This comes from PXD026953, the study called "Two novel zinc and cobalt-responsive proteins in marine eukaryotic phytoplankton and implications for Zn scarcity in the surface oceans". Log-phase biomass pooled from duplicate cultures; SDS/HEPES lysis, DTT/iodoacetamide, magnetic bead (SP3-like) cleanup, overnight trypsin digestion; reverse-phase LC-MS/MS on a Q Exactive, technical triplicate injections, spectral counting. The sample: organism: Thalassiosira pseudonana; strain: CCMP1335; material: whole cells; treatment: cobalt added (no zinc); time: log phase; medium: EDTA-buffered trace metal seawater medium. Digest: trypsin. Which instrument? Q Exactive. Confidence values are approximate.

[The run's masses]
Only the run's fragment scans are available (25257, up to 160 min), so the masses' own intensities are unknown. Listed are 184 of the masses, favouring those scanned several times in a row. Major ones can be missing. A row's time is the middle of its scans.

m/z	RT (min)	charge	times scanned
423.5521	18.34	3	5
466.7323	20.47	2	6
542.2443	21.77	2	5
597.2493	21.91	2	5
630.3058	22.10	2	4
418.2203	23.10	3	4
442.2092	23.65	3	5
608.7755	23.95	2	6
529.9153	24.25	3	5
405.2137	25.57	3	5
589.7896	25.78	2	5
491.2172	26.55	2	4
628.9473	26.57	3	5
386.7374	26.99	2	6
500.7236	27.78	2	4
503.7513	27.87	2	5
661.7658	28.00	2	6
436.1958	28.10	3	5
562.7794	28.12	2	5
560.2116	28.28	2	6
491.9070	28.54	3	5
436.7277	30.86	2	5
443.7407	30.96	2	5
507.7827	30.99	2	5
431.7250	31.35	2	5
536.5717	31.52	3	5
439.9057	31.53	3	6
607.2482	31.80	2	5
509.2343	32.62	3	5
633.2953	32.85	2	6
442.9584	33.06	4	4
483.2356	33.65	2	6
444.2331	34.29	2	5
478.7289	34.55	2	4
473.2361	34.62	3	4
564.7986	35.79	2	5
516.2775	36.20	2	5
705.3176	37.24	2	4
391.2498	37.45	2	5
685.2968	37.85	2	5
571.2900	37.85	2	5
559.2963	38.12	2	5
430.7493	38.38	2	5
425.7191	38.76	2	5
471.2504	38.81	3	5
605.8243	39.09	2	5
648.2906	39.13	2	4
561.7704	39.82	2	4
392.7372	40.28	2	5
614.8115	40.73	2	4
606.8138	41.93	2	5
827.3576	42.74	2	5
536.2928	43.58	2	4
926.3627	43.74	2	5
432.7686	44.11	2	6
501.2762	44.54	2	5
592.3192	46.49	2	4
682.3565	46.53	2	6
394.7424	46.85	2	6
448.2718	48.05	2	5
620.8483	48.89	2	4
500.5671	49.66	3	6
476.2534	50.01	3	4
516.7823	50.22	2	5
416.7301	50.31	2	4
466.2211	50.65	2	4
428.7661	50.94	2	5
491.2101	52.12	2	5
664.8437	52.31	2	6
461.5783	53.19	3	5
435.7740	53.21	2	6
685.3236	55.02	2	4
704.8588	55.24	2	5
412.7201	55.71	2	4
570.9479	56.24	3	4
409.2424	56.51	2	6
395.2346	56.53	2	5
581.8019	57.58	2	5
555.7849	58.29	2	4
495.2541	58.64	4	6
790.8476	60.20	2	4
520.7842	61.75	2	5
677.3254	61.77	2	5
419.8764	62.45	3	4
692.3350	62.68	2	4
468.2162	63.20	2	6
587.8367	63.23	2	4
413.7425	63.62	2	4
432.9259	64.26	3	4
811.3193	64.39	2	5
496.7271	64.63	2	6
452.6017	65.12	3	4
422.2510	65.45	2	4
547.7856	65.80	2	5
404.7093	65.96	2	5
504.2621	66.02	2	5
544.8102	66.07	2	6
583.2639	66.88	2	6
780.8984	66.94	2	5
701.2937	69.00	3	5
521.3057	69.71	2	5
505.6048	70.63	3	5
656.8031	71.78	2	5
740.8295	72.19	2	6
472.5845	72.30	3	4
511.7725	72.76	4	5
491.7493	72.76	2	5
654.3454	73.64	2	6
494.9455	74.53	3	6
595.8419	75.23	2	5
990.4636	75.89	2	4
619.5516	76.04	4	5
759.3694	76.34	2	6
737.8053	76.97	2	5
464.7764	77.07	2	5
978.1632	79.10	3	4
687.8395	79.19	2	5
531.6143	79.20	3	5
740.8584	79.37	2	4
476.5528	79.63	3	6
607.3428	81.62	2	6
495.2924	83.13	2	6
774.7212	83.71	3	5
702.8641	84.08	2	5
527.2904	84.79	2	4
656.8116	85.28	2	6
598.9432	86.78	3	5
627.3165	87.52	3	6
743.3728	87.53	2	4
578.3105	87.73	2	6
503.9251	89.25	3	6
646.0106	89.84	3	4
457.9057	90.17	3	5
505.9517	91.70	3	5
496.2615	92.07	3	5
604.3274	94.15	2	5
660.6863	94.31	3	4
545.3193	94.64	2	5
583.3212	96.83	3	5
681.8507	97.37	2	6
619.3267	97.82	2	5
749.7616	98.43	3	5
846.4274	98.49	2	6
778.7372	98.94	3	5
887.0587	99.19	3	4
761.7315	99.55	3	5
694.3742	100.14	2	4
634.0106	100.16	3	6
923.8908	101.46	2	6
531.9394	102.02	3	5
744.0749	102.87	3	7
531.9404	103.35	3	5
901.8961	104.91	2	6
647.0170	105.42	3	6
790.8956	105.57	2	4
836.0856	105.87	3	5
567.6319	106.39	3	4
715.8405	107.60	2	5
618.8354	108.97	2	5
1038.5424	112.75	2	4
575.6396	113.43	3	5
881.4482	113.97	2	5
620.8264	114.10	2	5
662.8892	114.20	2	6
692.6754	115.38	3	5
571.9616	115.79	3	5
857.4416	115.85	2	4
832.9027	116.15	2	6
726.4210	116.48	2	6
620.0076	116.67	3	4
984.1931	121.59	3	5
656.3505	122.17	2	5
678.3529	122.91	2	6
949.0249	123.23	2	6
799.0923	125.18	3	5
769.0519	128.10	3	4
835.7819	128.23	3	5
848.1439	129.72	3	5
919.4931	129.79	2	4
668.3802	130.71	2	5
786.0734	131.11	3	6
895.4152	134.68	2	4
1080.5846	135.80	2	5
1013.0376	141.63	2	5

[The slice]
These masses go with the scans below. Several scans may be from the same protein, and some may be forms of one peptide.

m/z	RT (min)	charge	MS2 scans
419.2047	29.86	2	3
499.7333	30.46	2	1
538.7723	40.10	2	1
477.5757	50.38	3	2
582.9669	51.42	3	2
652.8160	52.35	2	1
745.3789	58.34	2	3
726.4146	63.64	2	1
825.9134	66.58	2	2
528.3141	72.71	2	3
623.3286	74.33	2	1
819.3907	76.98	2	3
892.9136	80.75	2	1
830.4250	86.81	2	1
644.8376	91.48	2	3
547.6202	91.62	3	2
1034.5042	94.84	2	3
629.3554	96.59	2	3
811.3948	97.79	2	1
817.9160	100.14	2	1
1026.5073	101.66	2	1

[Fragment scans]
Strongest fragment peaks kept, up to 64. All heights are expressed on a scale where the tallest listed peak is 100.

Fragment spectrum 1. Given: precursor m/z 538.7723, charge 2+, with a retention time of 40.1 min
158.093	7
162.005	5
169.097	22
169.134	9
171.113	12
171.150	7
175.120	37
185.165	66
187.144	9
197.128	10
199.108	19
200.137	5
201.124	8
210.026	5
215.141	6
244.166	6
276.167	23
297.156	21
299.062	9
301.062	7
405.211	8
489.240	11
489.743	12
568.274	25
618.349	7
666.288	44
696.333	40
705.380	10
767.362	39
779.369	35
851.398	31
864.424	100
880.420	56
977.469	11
Possible peptides:
- VPTIC[+57.0215]TTER (0.99)
Source protein: O-fucosyltransferase family protein (THAPSDRAFT_23264, B8C4F4, Thalassiosira pseudonana)
Interpreted peaks:
m/z 175.120: y1
m/z 405.211: y3
m/z 666.288: y5
m/z 779.369: y6
m/z 880.420: y7
m/z 977.469: y8
m/z 489.240: y8^2+
m/z 197.128: b2
m/z 158.093: y1-17
m/z 169.134: a2
m/z 489.743: y8^2+ 13C

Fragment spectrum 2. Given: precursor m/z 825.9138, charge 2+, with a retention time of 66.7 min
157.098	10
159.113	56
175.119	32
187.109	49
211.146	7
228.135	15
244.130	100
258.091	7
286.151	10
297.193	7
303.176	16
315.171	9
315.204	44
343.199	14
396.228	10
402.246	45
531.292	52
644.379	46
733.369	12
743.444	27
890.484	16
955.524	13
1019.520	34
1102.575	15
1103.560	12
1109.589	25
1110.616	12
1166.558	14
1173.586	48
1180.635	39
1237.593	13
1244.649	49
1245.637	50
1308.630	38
Possible peptides:
- SVGVAAM[+15.9949]EM[+15.9949]VLEVQR (0.99)
Source protein: H(+)-exporting diphosphatase (THAPSDRAFT_39520, B8BUE1, Thalassiosira pseudonana)
Interpreted peaks:
m/z 175.119: y1
m/z 303.176: y2
m/z 402.246: y3
m/z 531.292: y4
m/z 644.379: y5
m/z 743.444: y6
m/z 890.484: y7
m/z 1019.520: y8
m/z 1166.558: y9
m/z 1237.593: y10
m/z 1308.630: y11
m/z 187.109: b2
m/z 244.130: b3
m/z 343.199: b4
m/z 286.151: y2-17
m/z 955.524: y8-64
m/z 396.228: b5-18
m/z 159.113: a2
m/z 315.204: a4
m/z 157.098: int(VG)
m/z 228.135: int(VQ)

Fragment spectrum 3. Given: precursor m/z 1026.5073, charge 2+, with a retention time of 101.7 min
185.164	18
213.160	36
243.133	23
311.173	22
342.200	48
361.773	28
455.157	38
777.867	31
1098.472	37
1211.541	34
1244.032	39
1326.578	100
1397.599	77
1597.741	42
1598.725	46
Possible peptides:
- VIELSLADLNNNEAMSYR (0.90)
Source protein: Small ribosomal subunit protein eS1 (RS3A, B8CET5, Thalassiosira pseudonana)
Interpreted peaks:
m/z 1098.472: y9
m/z 1211.541: y10
m/z 1326.578: y11
m/z 1397.599: y12
m/z 1597.741: y14
m/z 213.160: b2
m/z 342.200: b3
m/z 185.164: a2
m/z 243.133: int(IE)

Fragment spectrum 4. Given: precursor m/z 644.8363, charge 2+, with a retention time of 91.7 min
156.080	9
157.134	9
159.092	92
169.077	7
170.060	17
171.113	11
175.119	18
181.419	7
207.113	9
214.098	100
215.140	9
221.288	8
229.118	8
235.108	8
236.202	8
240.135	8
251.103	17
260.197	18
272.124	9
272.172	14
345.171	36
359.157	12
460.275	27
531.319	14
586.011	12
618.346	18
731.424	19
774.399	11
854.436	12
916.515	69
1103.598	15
Possible peptides:
- WWGQLSAAEIK (0.99)
Source protein: Uncharacterized protein (THAPSDRAFT_8086, B8C8D3, Thalassiosira pseudonana)
Interpreted peaks:
m/z 260.197: y2
m/z 460.275: y4
m/z 531.319: y5
m/z 618.346: y6
m/z 731.424: y7
m/z 916.515: y9
m/z 345.171: a2
m/z 272.124: int(AAE)
m/z 359.157: int(SAAE)
m/z 159.092: imm(W)

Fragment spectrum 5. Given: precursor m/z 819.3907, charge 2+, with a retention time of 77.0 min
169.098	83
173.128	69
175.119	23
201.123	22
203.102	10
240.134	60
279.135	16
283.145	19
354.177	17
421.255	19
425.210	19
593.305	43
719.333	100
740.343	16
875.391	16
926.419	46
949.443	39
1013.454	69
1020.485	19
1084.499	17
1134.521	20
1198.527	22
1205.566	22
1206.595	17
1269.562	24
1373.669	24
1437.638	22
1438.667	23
Possible peptides:
- TVPAANASWM[+15.9949]GDFVR (0.99)
Source protein: Dihydrolipoamide acetyltransferase component of pyruvate dehydrogenase complex (LAT2, B8BUM6, Thalassiosira pseudonana)
Interpreted peaks:
m/z 175.119: y1
m/z 421.255: y3
m/z 593.305: y5
m/z 740.343: y6
m/z 926.419: y7
m/z 1013.454: y8
m/z 1084.499: y9
m/z 1198.527: y10
m/z 1269.562: y11
m/z 1437.638: y13
m/z 719.333: y13^2+
m/z 201.123: b2
m/z 1020.485: y9-64
m/z 1205.566: y11-64
m/z 1373.669: y13-64
m/z 173.128: a2
m/z 169.098: int(PA)
m/z 240.134: int(PAA)
m/z 354.177: int(PAAN)

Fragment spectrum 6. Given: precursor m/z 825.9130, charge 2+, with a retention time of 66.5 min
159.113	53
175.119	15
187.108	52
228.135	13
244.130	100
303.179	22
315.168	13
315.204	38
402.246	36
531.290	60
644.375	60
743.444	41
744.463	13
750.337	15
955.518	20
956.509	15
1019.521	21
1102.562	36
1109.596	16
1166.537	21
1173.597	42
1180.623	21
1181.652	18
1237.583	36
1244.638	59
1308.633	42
Same precursor as scan 2 and at about the same time. Shared peaks include scan 2's y1, y2, y3, y4, y5, y6, y8 and y11.
Possible peptides:
- SVGVAAM[+15.9949]EM[+15.9949]VLEVQR (0.99)
Source protein: H(+)-exporting diphosphatase (THAPSDRAFT_39520, B8BUE1, Thalassiosira pseudonana)
Interpreted peaks:
m/z 175.119: y1
m/z 303.179: y2
m/z 402.246: y3
m/z 531.290: y4
m/z 644.375: y5
m/z 743.444: y6
m/z 1019.521: y8
m/z 1308.633: y11
m/z 187.108: b2
m/z 244.130: b3
m/z 955.518: y8-64
m/z 1102.562: y9-64
m/z 1173.597: y10-64
m/z 1244.638: y11-64
m/z 159.113: a2
m/z 228.135: int(VQ)

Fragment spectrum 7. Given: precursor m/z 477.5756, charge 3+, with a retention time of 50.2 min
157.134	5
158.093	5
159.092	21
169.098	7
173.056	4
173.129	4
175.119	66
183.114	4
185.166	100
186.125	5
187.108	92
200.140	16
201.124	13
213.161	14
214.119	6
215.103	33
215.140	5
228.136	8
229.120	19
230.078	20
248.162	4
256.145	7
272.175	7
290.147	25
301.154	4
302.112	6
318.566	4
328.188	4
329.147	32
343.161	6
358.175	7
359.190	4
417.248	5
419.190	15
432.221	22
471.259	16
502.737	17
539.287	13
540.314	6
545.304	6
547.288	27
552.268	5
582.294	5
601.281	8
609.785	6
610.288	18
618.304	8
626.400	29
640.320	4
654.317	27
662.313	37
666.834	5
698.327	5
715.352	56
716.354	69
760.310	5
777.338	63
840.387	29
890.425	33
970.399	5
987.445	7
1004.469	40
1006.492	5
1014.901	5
Possible peptides:
- VIDVNLDDKEDR (0.99)
Source protein: Protein transportor (SEC61-2, B8C4D0, Thalassiosira pseudonana)
Interpreted peaks:
m/z 175.119: y1
m/z 290.147: y2
m/z 419.190: y3
m/z 547.288: y4
m/z 662.313: y5
m/z 777.338: y6
m/z 890.425: y7
m/z 1004.469: y8
m/z 502.737: y8^2+
m/z 552.268: y9^2+
m/z 609.785: y10^2+
m/z 213.161: b2
m/z 328.188: b3
m/z 158.093: y1-17
m/z 760.310: y6-17
m/z 987.445: y8-17
m/z 185.166: a2
m/z 186.125: int(VN-28)
m/z 187.108: int(DV-28)
m/z 200.140: int(NL-28)
m/z 201.124: int(ID-28)
m/z 214.119: int(VN)
m/z 215.103: int(DV)
m/z 228.136: int(NL)
m/z 229.120: int(ID)
m/z 329.147: int(DVN)
m/z 343.161: int(NLD)
Further peaks fit a co-eluting peptide: IKNDIQPWQER, 3+, precursor 476.25. Ions: y3 432.221, b4 471.259, y4 618.304, y5 715.352

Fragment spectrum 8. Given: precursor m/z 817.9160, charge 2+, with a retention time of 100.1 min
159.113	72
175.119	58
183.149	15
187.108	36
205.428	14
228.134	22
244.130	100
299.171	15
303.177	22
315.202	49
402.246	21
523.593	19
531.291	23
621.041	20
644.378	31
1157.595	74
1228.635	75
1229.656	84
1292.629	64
Against scan 6, this peptide measures about 15.99 Da lighter. Shared peaks include scan 6's b2, b3, y1, y2, y3, y4 and y5. Moved by the same mass: that scan's y11 to 1292.629.
Possible peptides:
- SVGVAAM[+15.9949]EMVLEVQR (0.85)
- SVGVAAMEM[+15.9949]VLEVQR (0.15)
Same sequence; the site is what is uncertain.
Source protein: H(+)-exporting diphosphatase (THAPSDRAFT_39520, B8BUE1, Thalassiosira pseudonana)
Interpreted peaks (first sequence):
m/z 175.119: y1
m/z 303.177: y2
m/z 402.246: y3
m/z 531.291: y4
m/z 644.378: y5
m/z 1292.629: y11
m/z 187.108: b2
m/z 244.130: b3
m/z 1157.595: y10-64
m/z 1228.635: y11-64
m/z 159.113: a2
m/z 228.134: int(VQ)
m/z 299.171: int(GVAA)

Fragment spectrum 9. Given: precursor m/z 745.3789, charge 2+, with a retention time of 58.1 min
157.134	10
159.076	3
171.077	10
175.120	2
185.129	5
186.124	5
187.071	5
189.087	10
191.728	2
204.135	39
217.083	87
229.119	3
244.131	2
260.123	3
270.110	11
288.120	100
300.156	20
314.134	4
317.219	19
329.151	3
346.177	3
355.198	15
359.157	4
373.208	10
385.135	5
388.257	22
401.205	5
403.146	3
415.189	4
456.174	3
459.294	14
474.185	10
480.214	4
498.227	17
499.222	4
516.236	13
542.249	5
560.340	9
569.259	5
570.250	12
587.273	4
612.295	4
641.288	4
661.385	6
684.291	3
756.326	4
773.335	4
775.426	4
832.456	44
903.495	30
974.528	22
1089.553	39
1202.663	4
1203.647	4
Possible peptides:
- TDALDAAGNTTAAIGK (0.99)
Source protein: H(+)-exporting diphosphatase (THAPSDRAFT_39520, B8BUE1, Thalassiosira pseudonana)
Interpreted peaks:
m/z 204.135: y2
m/z 317.219: y3
m/z 388.257: y4
m/z 459.294: y5
m/z 560.340: y6
m/z 661.385: y7
m/z 775.426: y8
m/z 832.456: y9
m/z 903.495: y10
m/z 974.528: y11
m/z 1089.553: y12
m/z 217.083: b2
m/z 288.120: b3
m/z 401.205: b4
m/z 516.236: b5
m/z 587.273: b6
m/z 186.124: y2-18
m/z 270.110: b3-18
m/z 498.227: b5-18
m/z 569.259: b6-18
m/z 189.087: a2
m/z 260.123: a3
m/z 373.208: a4
m/z 157.134: int(AL-28)
m/z 159.076: int(DA-28)
m/z 185.129: int(AL)
m/z 187.071: int(DA)
m/z 229.119: int(LD)
m/z 244.131: int(TAA)
m/z 300.156: int(DAL)

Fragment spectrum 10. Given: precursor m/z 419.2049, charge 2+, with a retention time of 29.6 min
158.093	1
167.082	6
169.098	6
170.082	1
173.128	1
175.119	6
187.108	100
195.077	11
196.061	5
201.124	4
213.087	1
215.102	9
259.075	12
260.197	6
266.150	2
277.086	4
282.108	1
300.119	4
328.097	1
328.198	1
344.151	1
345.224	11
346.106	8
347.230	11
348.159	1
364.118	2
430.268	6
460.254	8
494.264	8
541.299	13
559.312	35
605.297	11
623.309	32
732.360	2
Possible peptides:
- DVEM[+15.9949]SLK (0.60)
- none of these (0.40)
Source protein: H(+)-exporting diphosphatase (THAPSDRAFT_39520, B8BUE1, Thalassiosira pseudonana), if the peptide is right
Interpreted peaks:
m/z 260.197: y2
m/z 347.230: y3
m/z 494.264: y4
m/z 623.309: y5
m/z 215.102: b2
m/z 344.151: b3
m/z 430.268: y4-64
m/z 559.312: y5-64
m/z 605.297: y5-18
m/z 187.108: a2
m/z 173.128: int(SL-28)
m/z 201.124: int(SL)
m/z 259.075: int(EM[+15.9949]-18)
m/z 277.086: int(EM[+15.9949])
m/z 346.106: int(EM[+15.9949]S-18)
m/z 348.159: int(M[+15.9949]SL)
m/z 364.118: int(EM[+15.9949]S)

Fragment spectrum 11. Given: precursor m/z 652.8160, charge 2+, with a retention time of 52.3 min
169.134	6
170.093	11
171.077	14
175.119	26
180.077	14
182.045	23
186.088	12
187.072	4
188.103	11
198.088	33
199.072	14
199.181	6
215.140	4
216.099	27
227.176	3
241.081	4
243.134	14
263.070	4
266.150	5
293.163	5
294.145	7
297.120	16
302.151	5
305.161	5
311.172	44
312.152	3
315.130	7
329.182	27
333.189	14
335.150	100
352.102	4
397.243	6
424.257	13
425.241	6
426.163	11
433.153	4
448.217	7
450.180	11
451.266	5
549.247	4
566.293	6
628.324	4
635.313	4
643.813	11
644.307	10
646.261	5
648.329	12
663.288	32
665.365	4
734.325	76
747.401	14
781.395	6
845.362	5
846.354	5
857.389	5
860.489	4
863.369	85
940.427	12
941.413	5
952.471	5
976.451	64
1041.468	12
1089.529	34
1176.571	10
Possible peptides:
- QSIIEANVDC[+57.0215]R (0.99)
Source protein: Small ribosomal subunit protein eS1 (RS3A, B8CET5, Thalassiosira pseudonana)
Interpreted peaks:
m/z 175.119: y1
m/z 335.150: y2
m/z 450.180: y3
m/z 549.247: y4
m/z 663.288: y5
m/z 734.325: y6
m/z 863.369: y7
m/z 976.451: y8
m/z 1089.529: y9
m/z 1176.571: y10
m/z 216.099: b2
m/z 329.182: b3
m/z 433.153: y3-17
m/z 646.261: y5-17
m/z 845.362: y7-18
m/z 198.088: b2-18
m/z 199.072: b2-17
m/z 311.172: b3-18
m/z 312.152: b3-17
m/z 424.257: b4-18
m/z 425.241: b4-17
m/z 952.471: b9-18
m/z 188.103: a2
m/z 643.813: p-18^2+
m/z 644.307: p-17^2+
m/z 186.088: int(AN)
m/z 199.181: int(II-28)
m/z 215.140: int(IE-28)
m/z 227.176: int(II)
m/z 243.134: int(IE)
m/z 297.120: int(EAN-18)
m/z 315.130: int(EAN)
Further peaks fit a co-eluting peptide: DM[+15.9949]TC[+57.0215]DVDLYR, 2+, precursor 652.27. Ions: b2 263.070, y3 451.266, y4 566.293, y5 665.365, y7 940.427, y8 1041.468

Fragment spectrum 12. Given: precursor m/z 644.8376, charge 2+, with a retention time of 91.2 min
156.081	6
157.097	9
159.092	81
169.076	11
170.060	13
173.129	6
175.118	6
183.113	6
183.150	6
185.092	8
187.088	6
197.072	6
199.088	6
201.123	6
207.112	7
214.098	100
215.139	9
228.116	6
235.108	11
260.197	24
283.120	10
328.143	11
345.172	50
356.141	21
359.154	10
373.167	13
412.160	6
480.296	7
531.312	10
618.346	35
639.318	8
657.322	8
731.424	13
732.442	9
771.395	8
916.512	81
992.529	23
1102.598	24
The same precursor as scan 4. The peaks in common include scan 4's y2, y5, y6, y7 and y9.
Possible peptides:
- WWGQLSAAEIK (0.99)
Source protein: Uncharacterized protein (THAPSDRAFT_8086, B8C8D3, Thalassiosira pseudonana)
Interpreted peaks:
m/z 260.197: y2
m/z 531.312: y5
m/z 618.346: y6
m/z 731.424: y7
m/z 916.512: y9
m/z 1102.598: y10
m/z 373.167: b2
m/z 345.172: a2
m/z 173.129: int(LS-28)
m/z 183.113: int(LS-18)
m/z 201.123: int(LS)
m/z 359.154: int(SAAE)
m/z 159.092: imm(W)

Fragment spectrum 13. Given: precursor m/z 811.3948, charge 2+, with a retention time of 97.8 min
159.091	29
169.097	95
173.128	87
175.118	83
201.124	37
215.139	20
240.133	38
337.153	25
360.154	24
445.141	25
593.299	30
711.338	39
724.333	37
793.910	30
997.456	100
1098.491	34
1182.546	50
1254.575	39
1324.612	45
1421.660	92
Relative to scan 5, this peptide measures about 15.99 Da lighter. Recurring here: that scan's b2, y1 and y5. Shifted by that mass, divided by the ion's charge: scan 5's y8 to 997.456, y10 to 1182.546, y13 to 1421.660, y13^2+ to 711.338.
Possible peptides:
- TVPAANASWMGDFVR (0.99)
Source protein: Dihydrolipoamide acetyltransferase component of pyruvate dehydrogenase complex (LAT2, B8BUM6, Thalassiosira pseudonana)
Interpreted peaks:
m/z 175.118: y1
m/z 593.299: y5
m/z 724.333: y6
m/z 997.456: y8
m/z 1182.546: y10
m/z 1324.612: y12
m/z 1421.660: y13
m/z 711.338: y13^2+
m/z 201.124: b2
m/z 173.128: a2
m/z 169.097: int(PA)
m/z 240.133: int(PAA)
m/z 159.091: imm(W)

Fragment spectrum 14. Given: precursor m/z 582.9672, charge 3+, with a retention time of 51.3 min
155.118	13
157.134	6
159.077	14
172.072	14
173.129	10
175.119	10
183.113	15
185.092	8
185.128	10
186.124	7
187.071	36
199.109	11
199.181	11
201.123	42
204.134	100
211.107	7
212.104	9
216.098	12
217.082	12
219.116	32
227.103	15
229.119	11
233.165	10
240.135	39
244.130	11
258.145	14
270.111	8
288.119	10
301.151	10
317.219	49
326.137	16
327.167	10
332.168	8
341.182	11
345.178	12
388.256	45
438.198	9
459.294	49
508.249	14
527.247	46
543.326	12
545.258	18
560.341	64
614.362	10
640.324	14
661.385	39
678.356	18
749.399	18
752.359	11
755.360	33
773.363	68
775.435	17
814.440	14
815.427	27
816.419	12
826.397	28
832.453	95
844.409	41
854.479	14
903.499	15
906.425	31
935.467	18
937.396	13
Against scan 9, the neutral mass is about 257.14 Da heavier. Shared peaks include scan 9's y2, y3, y4, y5, y6, y7, y8 and y9. Shifted by that mass: that scan's b3 to 545.258 (b5 here), b5 to 773.363 (b7 here), b6 to 844.409 (b8 here).
Possible peptides:
- EKTDALDAAGNTTAAIGK (0.99)
Source protein: H(+)-exporting diphosphatase (THAPSDRAFT_39520, B8BUE1, Thalassiosira pseudonana)
Interpreted peaks:
m/z 204.134: y2
m/z 317.219: y3
m/z 388.256: y4
m/z 459.294: y5
m/z 560.341: y6
m/z 661.385: y7
m/z 775.435: y8
m/z 832.453: y9
m/z 258.145: b2
m/z 545.258: b5
m/z 773.363: b7
m/z 844.409: b8
m/z 186.124: y2-18
m/z 814.440: y9-18
m/z 815.427: y9-17
m/z 240.135: b2-18
m/z 341.182: b3-18
m/z 527.247: b5-18
m/z 755.360: b7-18
m/z 826.397: b8-18
m/z 157.134: int(AL-28)
m/z 159.077: int(DA-28)
m/z 172.072: int(GN)
m/z 185.128: int(AL)
m/z 187.071: int(DA)
m/z 201.123: int(LD-28)
m/z 216.098: int(NT)
m/z 217.082: int(TD)
m/z 229.119: int(LD)
m/z 244.130: int(TAA)
m/z 270.111: int(TDA-18)
m/z 288.119: int(TDA)
m/z 327.167: int(KTD-18)
m/z 345.178: int(KTD)

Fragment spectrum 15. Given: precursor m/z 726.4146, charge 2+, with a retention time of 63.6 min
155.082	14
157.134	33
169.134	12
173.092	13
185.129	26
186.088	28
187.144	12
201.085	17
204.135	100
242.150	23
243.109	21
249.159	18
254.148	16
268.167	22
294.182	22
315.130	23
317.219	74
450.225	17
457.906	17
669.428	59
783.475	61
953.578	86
Possible peptides:
- IAENAGINGPVVIGK (0.90)
Source protein: Chaperonin GroEL, chloroplastic (groEL, A0T0X0, Thalassiosira pseudonana)
Interpreted peaks:
m/z 204.135: y2
m/z 317.219: y3
m/z 669.428: y7
m/z 783.475: y8
m/z 953.578: y10
m/z 185.129: b2
m/z 157.134: a2
m/z 155.082: int(GP)
m/z 173.092: int(AE-28)
m/z 186.088: int(NA)
m/z 201.085: int(AE)
m/z 242.150: int(AGI)
m/z 243.109: int(NAG)
m/z 254.148: int(GPV)
m/z 315.130: int(AEN)

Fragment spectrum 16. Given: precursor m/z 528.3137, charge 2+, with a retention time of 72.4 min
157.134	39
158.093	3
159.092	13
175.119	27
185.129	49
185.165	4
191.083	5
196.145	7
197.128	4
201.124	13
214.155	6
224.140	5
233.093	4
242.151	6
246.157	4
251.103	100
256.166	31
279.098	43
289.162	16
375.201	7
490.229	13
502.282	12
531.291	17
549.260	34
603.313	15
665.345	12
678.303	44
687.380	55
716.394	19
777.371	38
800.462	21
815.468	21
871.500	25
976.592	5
Possible peptides:
- ALALGVIENR (0.99)
Source protein: Dihydrolipoamide acetyltransferase component of pyruvate dehydrogenase complex (LAT2, B8BUM6, Thalassiosira pseudonana)
Interpreted peaks:
m/z 175.119: y1
m/z 289.162: y2
m/z 531.291: y4
m/z 687.380: y6
m/z 800.462: y7
m/z 871.500: y8
m/z 185.129: b2
m/z 256.166: b3
m/z 158.093: y1-17
m/z 157.134: a2
m/z 242.151: int(ALG)

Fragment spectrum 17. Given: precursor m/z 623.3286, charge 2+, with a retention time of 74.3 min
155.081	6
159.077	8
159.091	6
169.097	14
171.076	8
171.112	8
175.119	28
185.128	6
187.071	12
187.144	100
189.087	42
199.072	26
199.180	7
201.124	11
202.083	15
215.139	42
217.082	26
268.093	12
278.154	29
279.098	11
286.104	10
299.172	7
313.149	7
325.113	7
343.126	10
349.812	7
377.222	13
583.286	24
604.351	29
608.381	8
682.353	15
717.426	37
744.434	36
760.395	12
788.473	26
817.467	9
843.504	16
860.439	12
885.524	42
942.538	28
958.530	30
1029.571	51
Possible peptides:
- DTSGPALNIVMK (0.99)
Source protein: H(+)-exporting diphosphatase (THAPSDRAFT_39520, B8BUE1, Thalassiosira pseudonana)
Interpreted peaks:
m/z 278.154: y2
m/z 377.222: y3
m/z 604.351: y5
m/z 717.426: y6
m/z 788.473: y7
m/z 885.524: y8
m/z 942.538: y9
m/z 1029.571: y10
m/z 217.082: b2
m/z 199.072: b2-18
m/z 286.104: b3-18
m/z 343.126: b4-18
m/z 189.087: a2
m/z 155.081: int(GP)
m/z 169.097: int(PA)
m/z 185.128: int(AL)
m/z 299.172: int(ALN)
m/z 313.149: int(SGPA)
m/z 608.381: int(PALNIV)

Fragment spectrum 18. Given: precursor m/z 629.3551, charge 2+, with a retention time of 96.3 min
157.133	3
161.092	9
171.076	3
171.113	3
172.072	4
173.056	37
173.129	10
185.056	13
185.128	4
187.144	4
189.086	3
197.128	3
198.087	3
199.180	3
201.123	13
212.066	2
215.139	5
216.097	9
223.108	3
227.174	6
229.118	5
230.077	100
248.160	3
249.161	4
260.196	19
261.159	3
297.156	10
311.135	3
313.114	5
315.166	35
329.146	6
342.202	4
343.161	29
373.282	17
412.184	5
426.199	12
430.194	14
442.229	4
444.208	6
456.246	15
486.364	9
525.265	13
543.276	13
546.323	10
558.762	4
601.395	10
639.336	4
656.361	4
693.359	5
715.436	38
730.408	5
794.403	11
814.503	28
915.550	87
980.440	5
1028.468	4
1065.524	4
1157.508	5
Possible peptides:
- DGGITVNDLLLK (0.99)
Source protein: Dihydrolipoamide acetyltransferase component of pyruvate dehydrogenase complex (LAT2, B8BUM6, Thalassiosira pseudonana)
Interpreted peaks:
m/z 260.196: y2
m/z 373.282: y3
m/z 486.364: y4
m/z 601.395: y5
m/z 715.436: y6
m/z 814.503: y7
m/z 915.550: y8
m/z 173.056: b2
m/z 230.077: b3
m/z 343.161: b4
m/z 444.208: b5
m/z 543.276: b6
m/z 212.066: b3-18
m/z 426.199: b5-18
m/z 525.265: b6-18
m/z 315.166: a4
m/z 171.113: int(GI)
m/z 173.129: int(TV-28)
m/z 187.144: int(IT-28)
m/z 197.128: int(IT-18)
m/z 199.180: int(LL-28)
m/z 201.123: int(TV)
m/z 215.139: int(IT)
m/z 227.174: int(LL)
m/z 229.118: int(DL)
m/z 329.146: int(VND)
m/z 342.202: int(DLL)
m/z 430.194: int(TVND)
m/z 442.229: int(VNDL)
m/z 456.246: int(NDLL)

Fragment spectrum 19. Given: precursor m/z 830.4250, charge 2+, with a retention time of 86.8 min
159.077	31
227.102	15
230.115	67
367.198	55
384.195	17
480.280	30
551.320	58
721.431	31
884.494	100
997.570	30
Possible peptides:
- TGAATNM[+15.9949]IYGIALGYK (0.99)
Source protein: H(+)-exporting diphosphatase (THAPSDRAFT_39520, B8BUE1, Thalassiosira pseudonana)
Interpreted peaks:
m/z 367.198: y3
m/z 480.280: y4
m/z 551.320: y5
m/z 721.431: y7
m/z 884.494: y8
m/z 997.570: y9
m/z 159.077: b2
m/z 230.115: b3
m/z 384.195: b5-18

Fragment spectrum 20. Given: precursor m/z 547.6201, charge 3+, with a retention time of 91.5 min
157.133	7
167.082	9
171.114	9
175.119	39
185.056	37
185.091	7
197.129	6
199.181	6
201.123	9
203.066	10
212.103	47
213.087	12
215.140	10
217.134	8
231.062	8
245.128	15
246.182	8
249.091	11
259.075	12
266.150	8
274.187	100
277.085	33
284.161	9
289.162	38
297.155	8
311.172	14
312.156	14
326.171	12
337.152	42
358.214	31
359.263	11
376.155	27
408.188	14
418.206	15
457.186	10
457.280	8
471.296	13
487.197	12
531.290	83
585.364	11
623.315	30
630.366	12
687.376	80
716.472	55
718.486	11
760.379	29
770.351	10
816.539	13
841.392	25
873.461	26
Relative to scan 16, this peptide measures about 585.23 Da heavier. Recurring here: scan 16's y1, y2, y4 and y6. Moved by the same mass: scan 16's b2 to 770.351 (b7 here), b3 to 841.392 (b8 here).
Possible peptides:
- EPQAC[+57.0215]ALALGVIENR (0.99)
Source protein: Dihydrolipoamide acetyltransferase component of pyruvate dehydrogenase complex (LAT2, B8BUM6, Thalassiosira pseudonana)
Interpreted peaks:
m/z 175.119: y1
m/z 289.162: y2
m/z 418.206: y3
m/z 531.290: y4
m/z 266.150: y4^2+
m/z 630.366: y5
m/z 687.376: y6
m/z 770.351: b7
m/z 841.392: b8
m/z 337.152: b3-18
m/z 408.188: b4-18
m/z 297.155: int(PQA)
m/z 457.186: int(PQAC[+57.0215])

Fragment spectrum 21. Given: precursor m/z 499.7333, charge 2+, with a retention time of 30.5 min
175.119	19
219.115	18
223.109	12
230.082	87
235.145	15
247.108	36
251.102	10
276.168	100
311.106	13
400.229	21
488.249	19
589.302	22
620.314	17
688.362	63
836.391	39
Possible peptides:
- YM[+15.9949]VTPDTR (0.99)
Source protein: Uncharacterized protein (THAPSDRAFT_21911, B8BYP7, Thalassiosira pseudonana)
Interpreted peaks:
m/z 175.119: y1
m/z 276.168: y2
m/z 488.249: y4
m/z 589.302: y5
m/z 688.362: y6
m/z 311.106: b2
m/z 247.108: b2-64

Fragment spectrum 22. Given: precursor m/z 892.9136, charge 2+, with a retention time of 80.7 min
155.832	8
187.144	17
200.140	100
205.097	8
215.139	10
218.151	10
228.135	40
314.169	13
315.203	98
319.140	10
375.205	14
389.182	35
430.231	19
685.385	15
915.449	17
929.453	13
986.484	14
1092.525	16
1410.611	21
Possible peptides:
- NLFGNM[+15.9949]YDEGVVDPAK (0.99)
Source protein: Chaperonin GroEL, chloroplastic (groEL, A0T0X0, Thalassiosira pseudonana)
Interpreted peaks:
m/z 218.151: y2
m/z 315.203: y3
m/z 430.231: y4
m/z 685.385: y7
m/z 929.453: y9
m/z 1092.525: y10
m/z 1410.611: y13
m/z 228.135: b2
m/z 375.205: b3
m/z 200.140: a2
m/z 205.097: int(FG)
m/z 314.169: int(VVD)
m/z 319.140: int(FGN)

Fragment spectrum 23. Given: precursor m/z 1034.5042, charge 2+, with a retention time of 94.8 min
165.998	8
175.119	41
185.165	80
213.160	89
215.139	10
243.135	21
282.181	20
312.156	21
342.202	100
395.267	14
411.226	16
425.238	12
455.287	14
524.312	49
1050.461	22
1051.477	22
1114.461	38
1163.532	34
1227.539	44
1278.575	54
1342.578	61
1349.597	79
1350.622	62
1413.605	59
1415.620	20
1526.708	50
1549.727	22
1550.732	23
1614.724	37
Compared with scan 3, the neutral mass is about 15.99 Da heavier. Recurring here: scan 3's b2 and b3. Moved by the same mass: scan 3's y9 to 1114.461, y10 to 1227.539, y11 to 1342.578, y12 to 1413.605.
Possible peptides:
- VIELSLADLNNNEAM[+15.9949]SYR (0.99)
Source protein: Small ribosomal subunit protein eS1 (RS3A, B8CET5, Thalassiosira pseudonana)
Interpreted peaks:
m/z 175.119: y1
m/z 1114.461: y9
m/z 1227.539: y10
m/z 1342.578: y11
m/z 1413.605: y12
m/z 213.160: b2
m/z 342.202: b3
m/z 455.287: b4
m/z 1050.461: y9-64
m/z 1278.575: y11-64
m/z 1549.727: y14-64
m/z 524.312: b5-18
m/z 185.165: a2
m/z 215.139: int(IE-28)
m/z 243.135: int(IE)
m/z 1550.732: y14-64 13C

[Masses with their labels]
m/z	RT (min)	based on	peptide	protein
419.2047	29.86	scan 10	DVEM[+15.9949]SLK (uncertain)	H(+)-exporting diphosphatase (B8BUE1), if the peptide is right
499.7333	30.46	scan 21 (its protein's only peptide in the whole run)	YM[+15.9949]VTPDTR	Uncharacterized protein (B8BYP7) (rests on one peptide)
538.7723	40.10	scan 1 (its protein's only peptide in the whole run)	VPTIC[+57.0215]TTER	O-fucosyltransferase family protein (B8C4F4) (rests on one peptide)
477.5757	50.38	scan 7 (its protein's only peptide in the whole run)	VIDVNLDDKEDR	SEC61-2 (rests on one peptide)
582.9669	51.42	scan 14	EKTDALDAAGNTTAAIGK	H(+)-exporting diphosphatase (B8BUE1)
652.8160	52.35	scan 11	QSIIEANVDC[+57.0215]R	RS3A
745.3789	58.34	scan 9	TDALDAAGNTTAAIGK	H(+)-exporting diphosphatase (B8BUE1)
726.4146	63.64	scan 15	IAENAGINGPVVIGK	groEL
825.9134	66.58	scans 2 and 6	SVGVAAM[+15.9949]EM[+15.9949]VLEVQR	H(+)-exporting diphosphatase (B8BUE1)
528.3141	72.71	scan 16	ALALGVIENR	LAT2
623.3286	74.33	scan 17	DTSGPALNIVMK	H(+)-exporting diphosphatase (B8BUE1)
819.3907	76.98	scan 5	TVPAANASWM[+15.9949]GDFVR	LAT2
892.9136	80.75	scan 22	NLFGNM[+15.9949]YDEGVVDPAK	groEL
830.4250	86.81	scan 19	TGAATNM[+15.9949]IYGIALGYK	H(+)-exporting diphosphatase (B8BUE1)
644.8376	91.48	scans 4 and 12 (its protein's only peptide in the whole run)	WWGQLSAAEIK	Uncharacterized protein (B8C8D3) (rests on one peptide)
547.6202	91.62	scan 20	EPQAC[+57.0215]ALALGVIENR	LAT2
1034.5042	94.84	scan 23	VIELSLADLNNNEAM[+15.9949]SYR	RS3A
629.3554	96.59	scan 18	DGGITVNDLLLK	LAT2
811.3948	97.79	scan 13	TVPAANASWMGDFVR	LAT2
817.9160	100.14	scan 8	SVGVAAM[+15.9949]EMVLEVQR (site uncertain)	H(+)-exporting diphosphatase (B8BUE1)
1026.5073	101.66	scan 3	VIELSLADLNNNEAMSYR	RS3A

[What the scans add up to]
- Scans 2, 6, 8, 9, 14, 17 and 19: 5 peptides of H(+)-exporting diphosphatase (THAPSDRAFT_39520, B8BUE1, Thalassiosira pseudonana). These scans cover residues 335-350, 417-434, 497-511 and 632-643 of its 668 residues. Scan 10 may belong here too.
- Scans 3, 11 and 23: 2 peptides of Small ribosomal subunit protein eS1 (RS3A, B8CET5, Thalassiosira pseudonana). These scans cover residues 65-82 and 118-128 of its 259 residues.
- Scans 5, 13, 16, 18 and 20: 4 peptides of Dihydrolipoamide acetyltransferase component of pyruvate dehydrogenase complex (LAT2, B8BUM6, Thalassiosira pseudonana). These scans cover residues 326-337, 345-359 and 440-454 of its 508 residues.
- Scans 15 and 22: 2 peptides of Chaperonin GroEL, chloroplastic (groEL, A0T0X0, Thalassiosira pseudonana). These scans cover residues 456-470 and 485-500 of its 531 residues.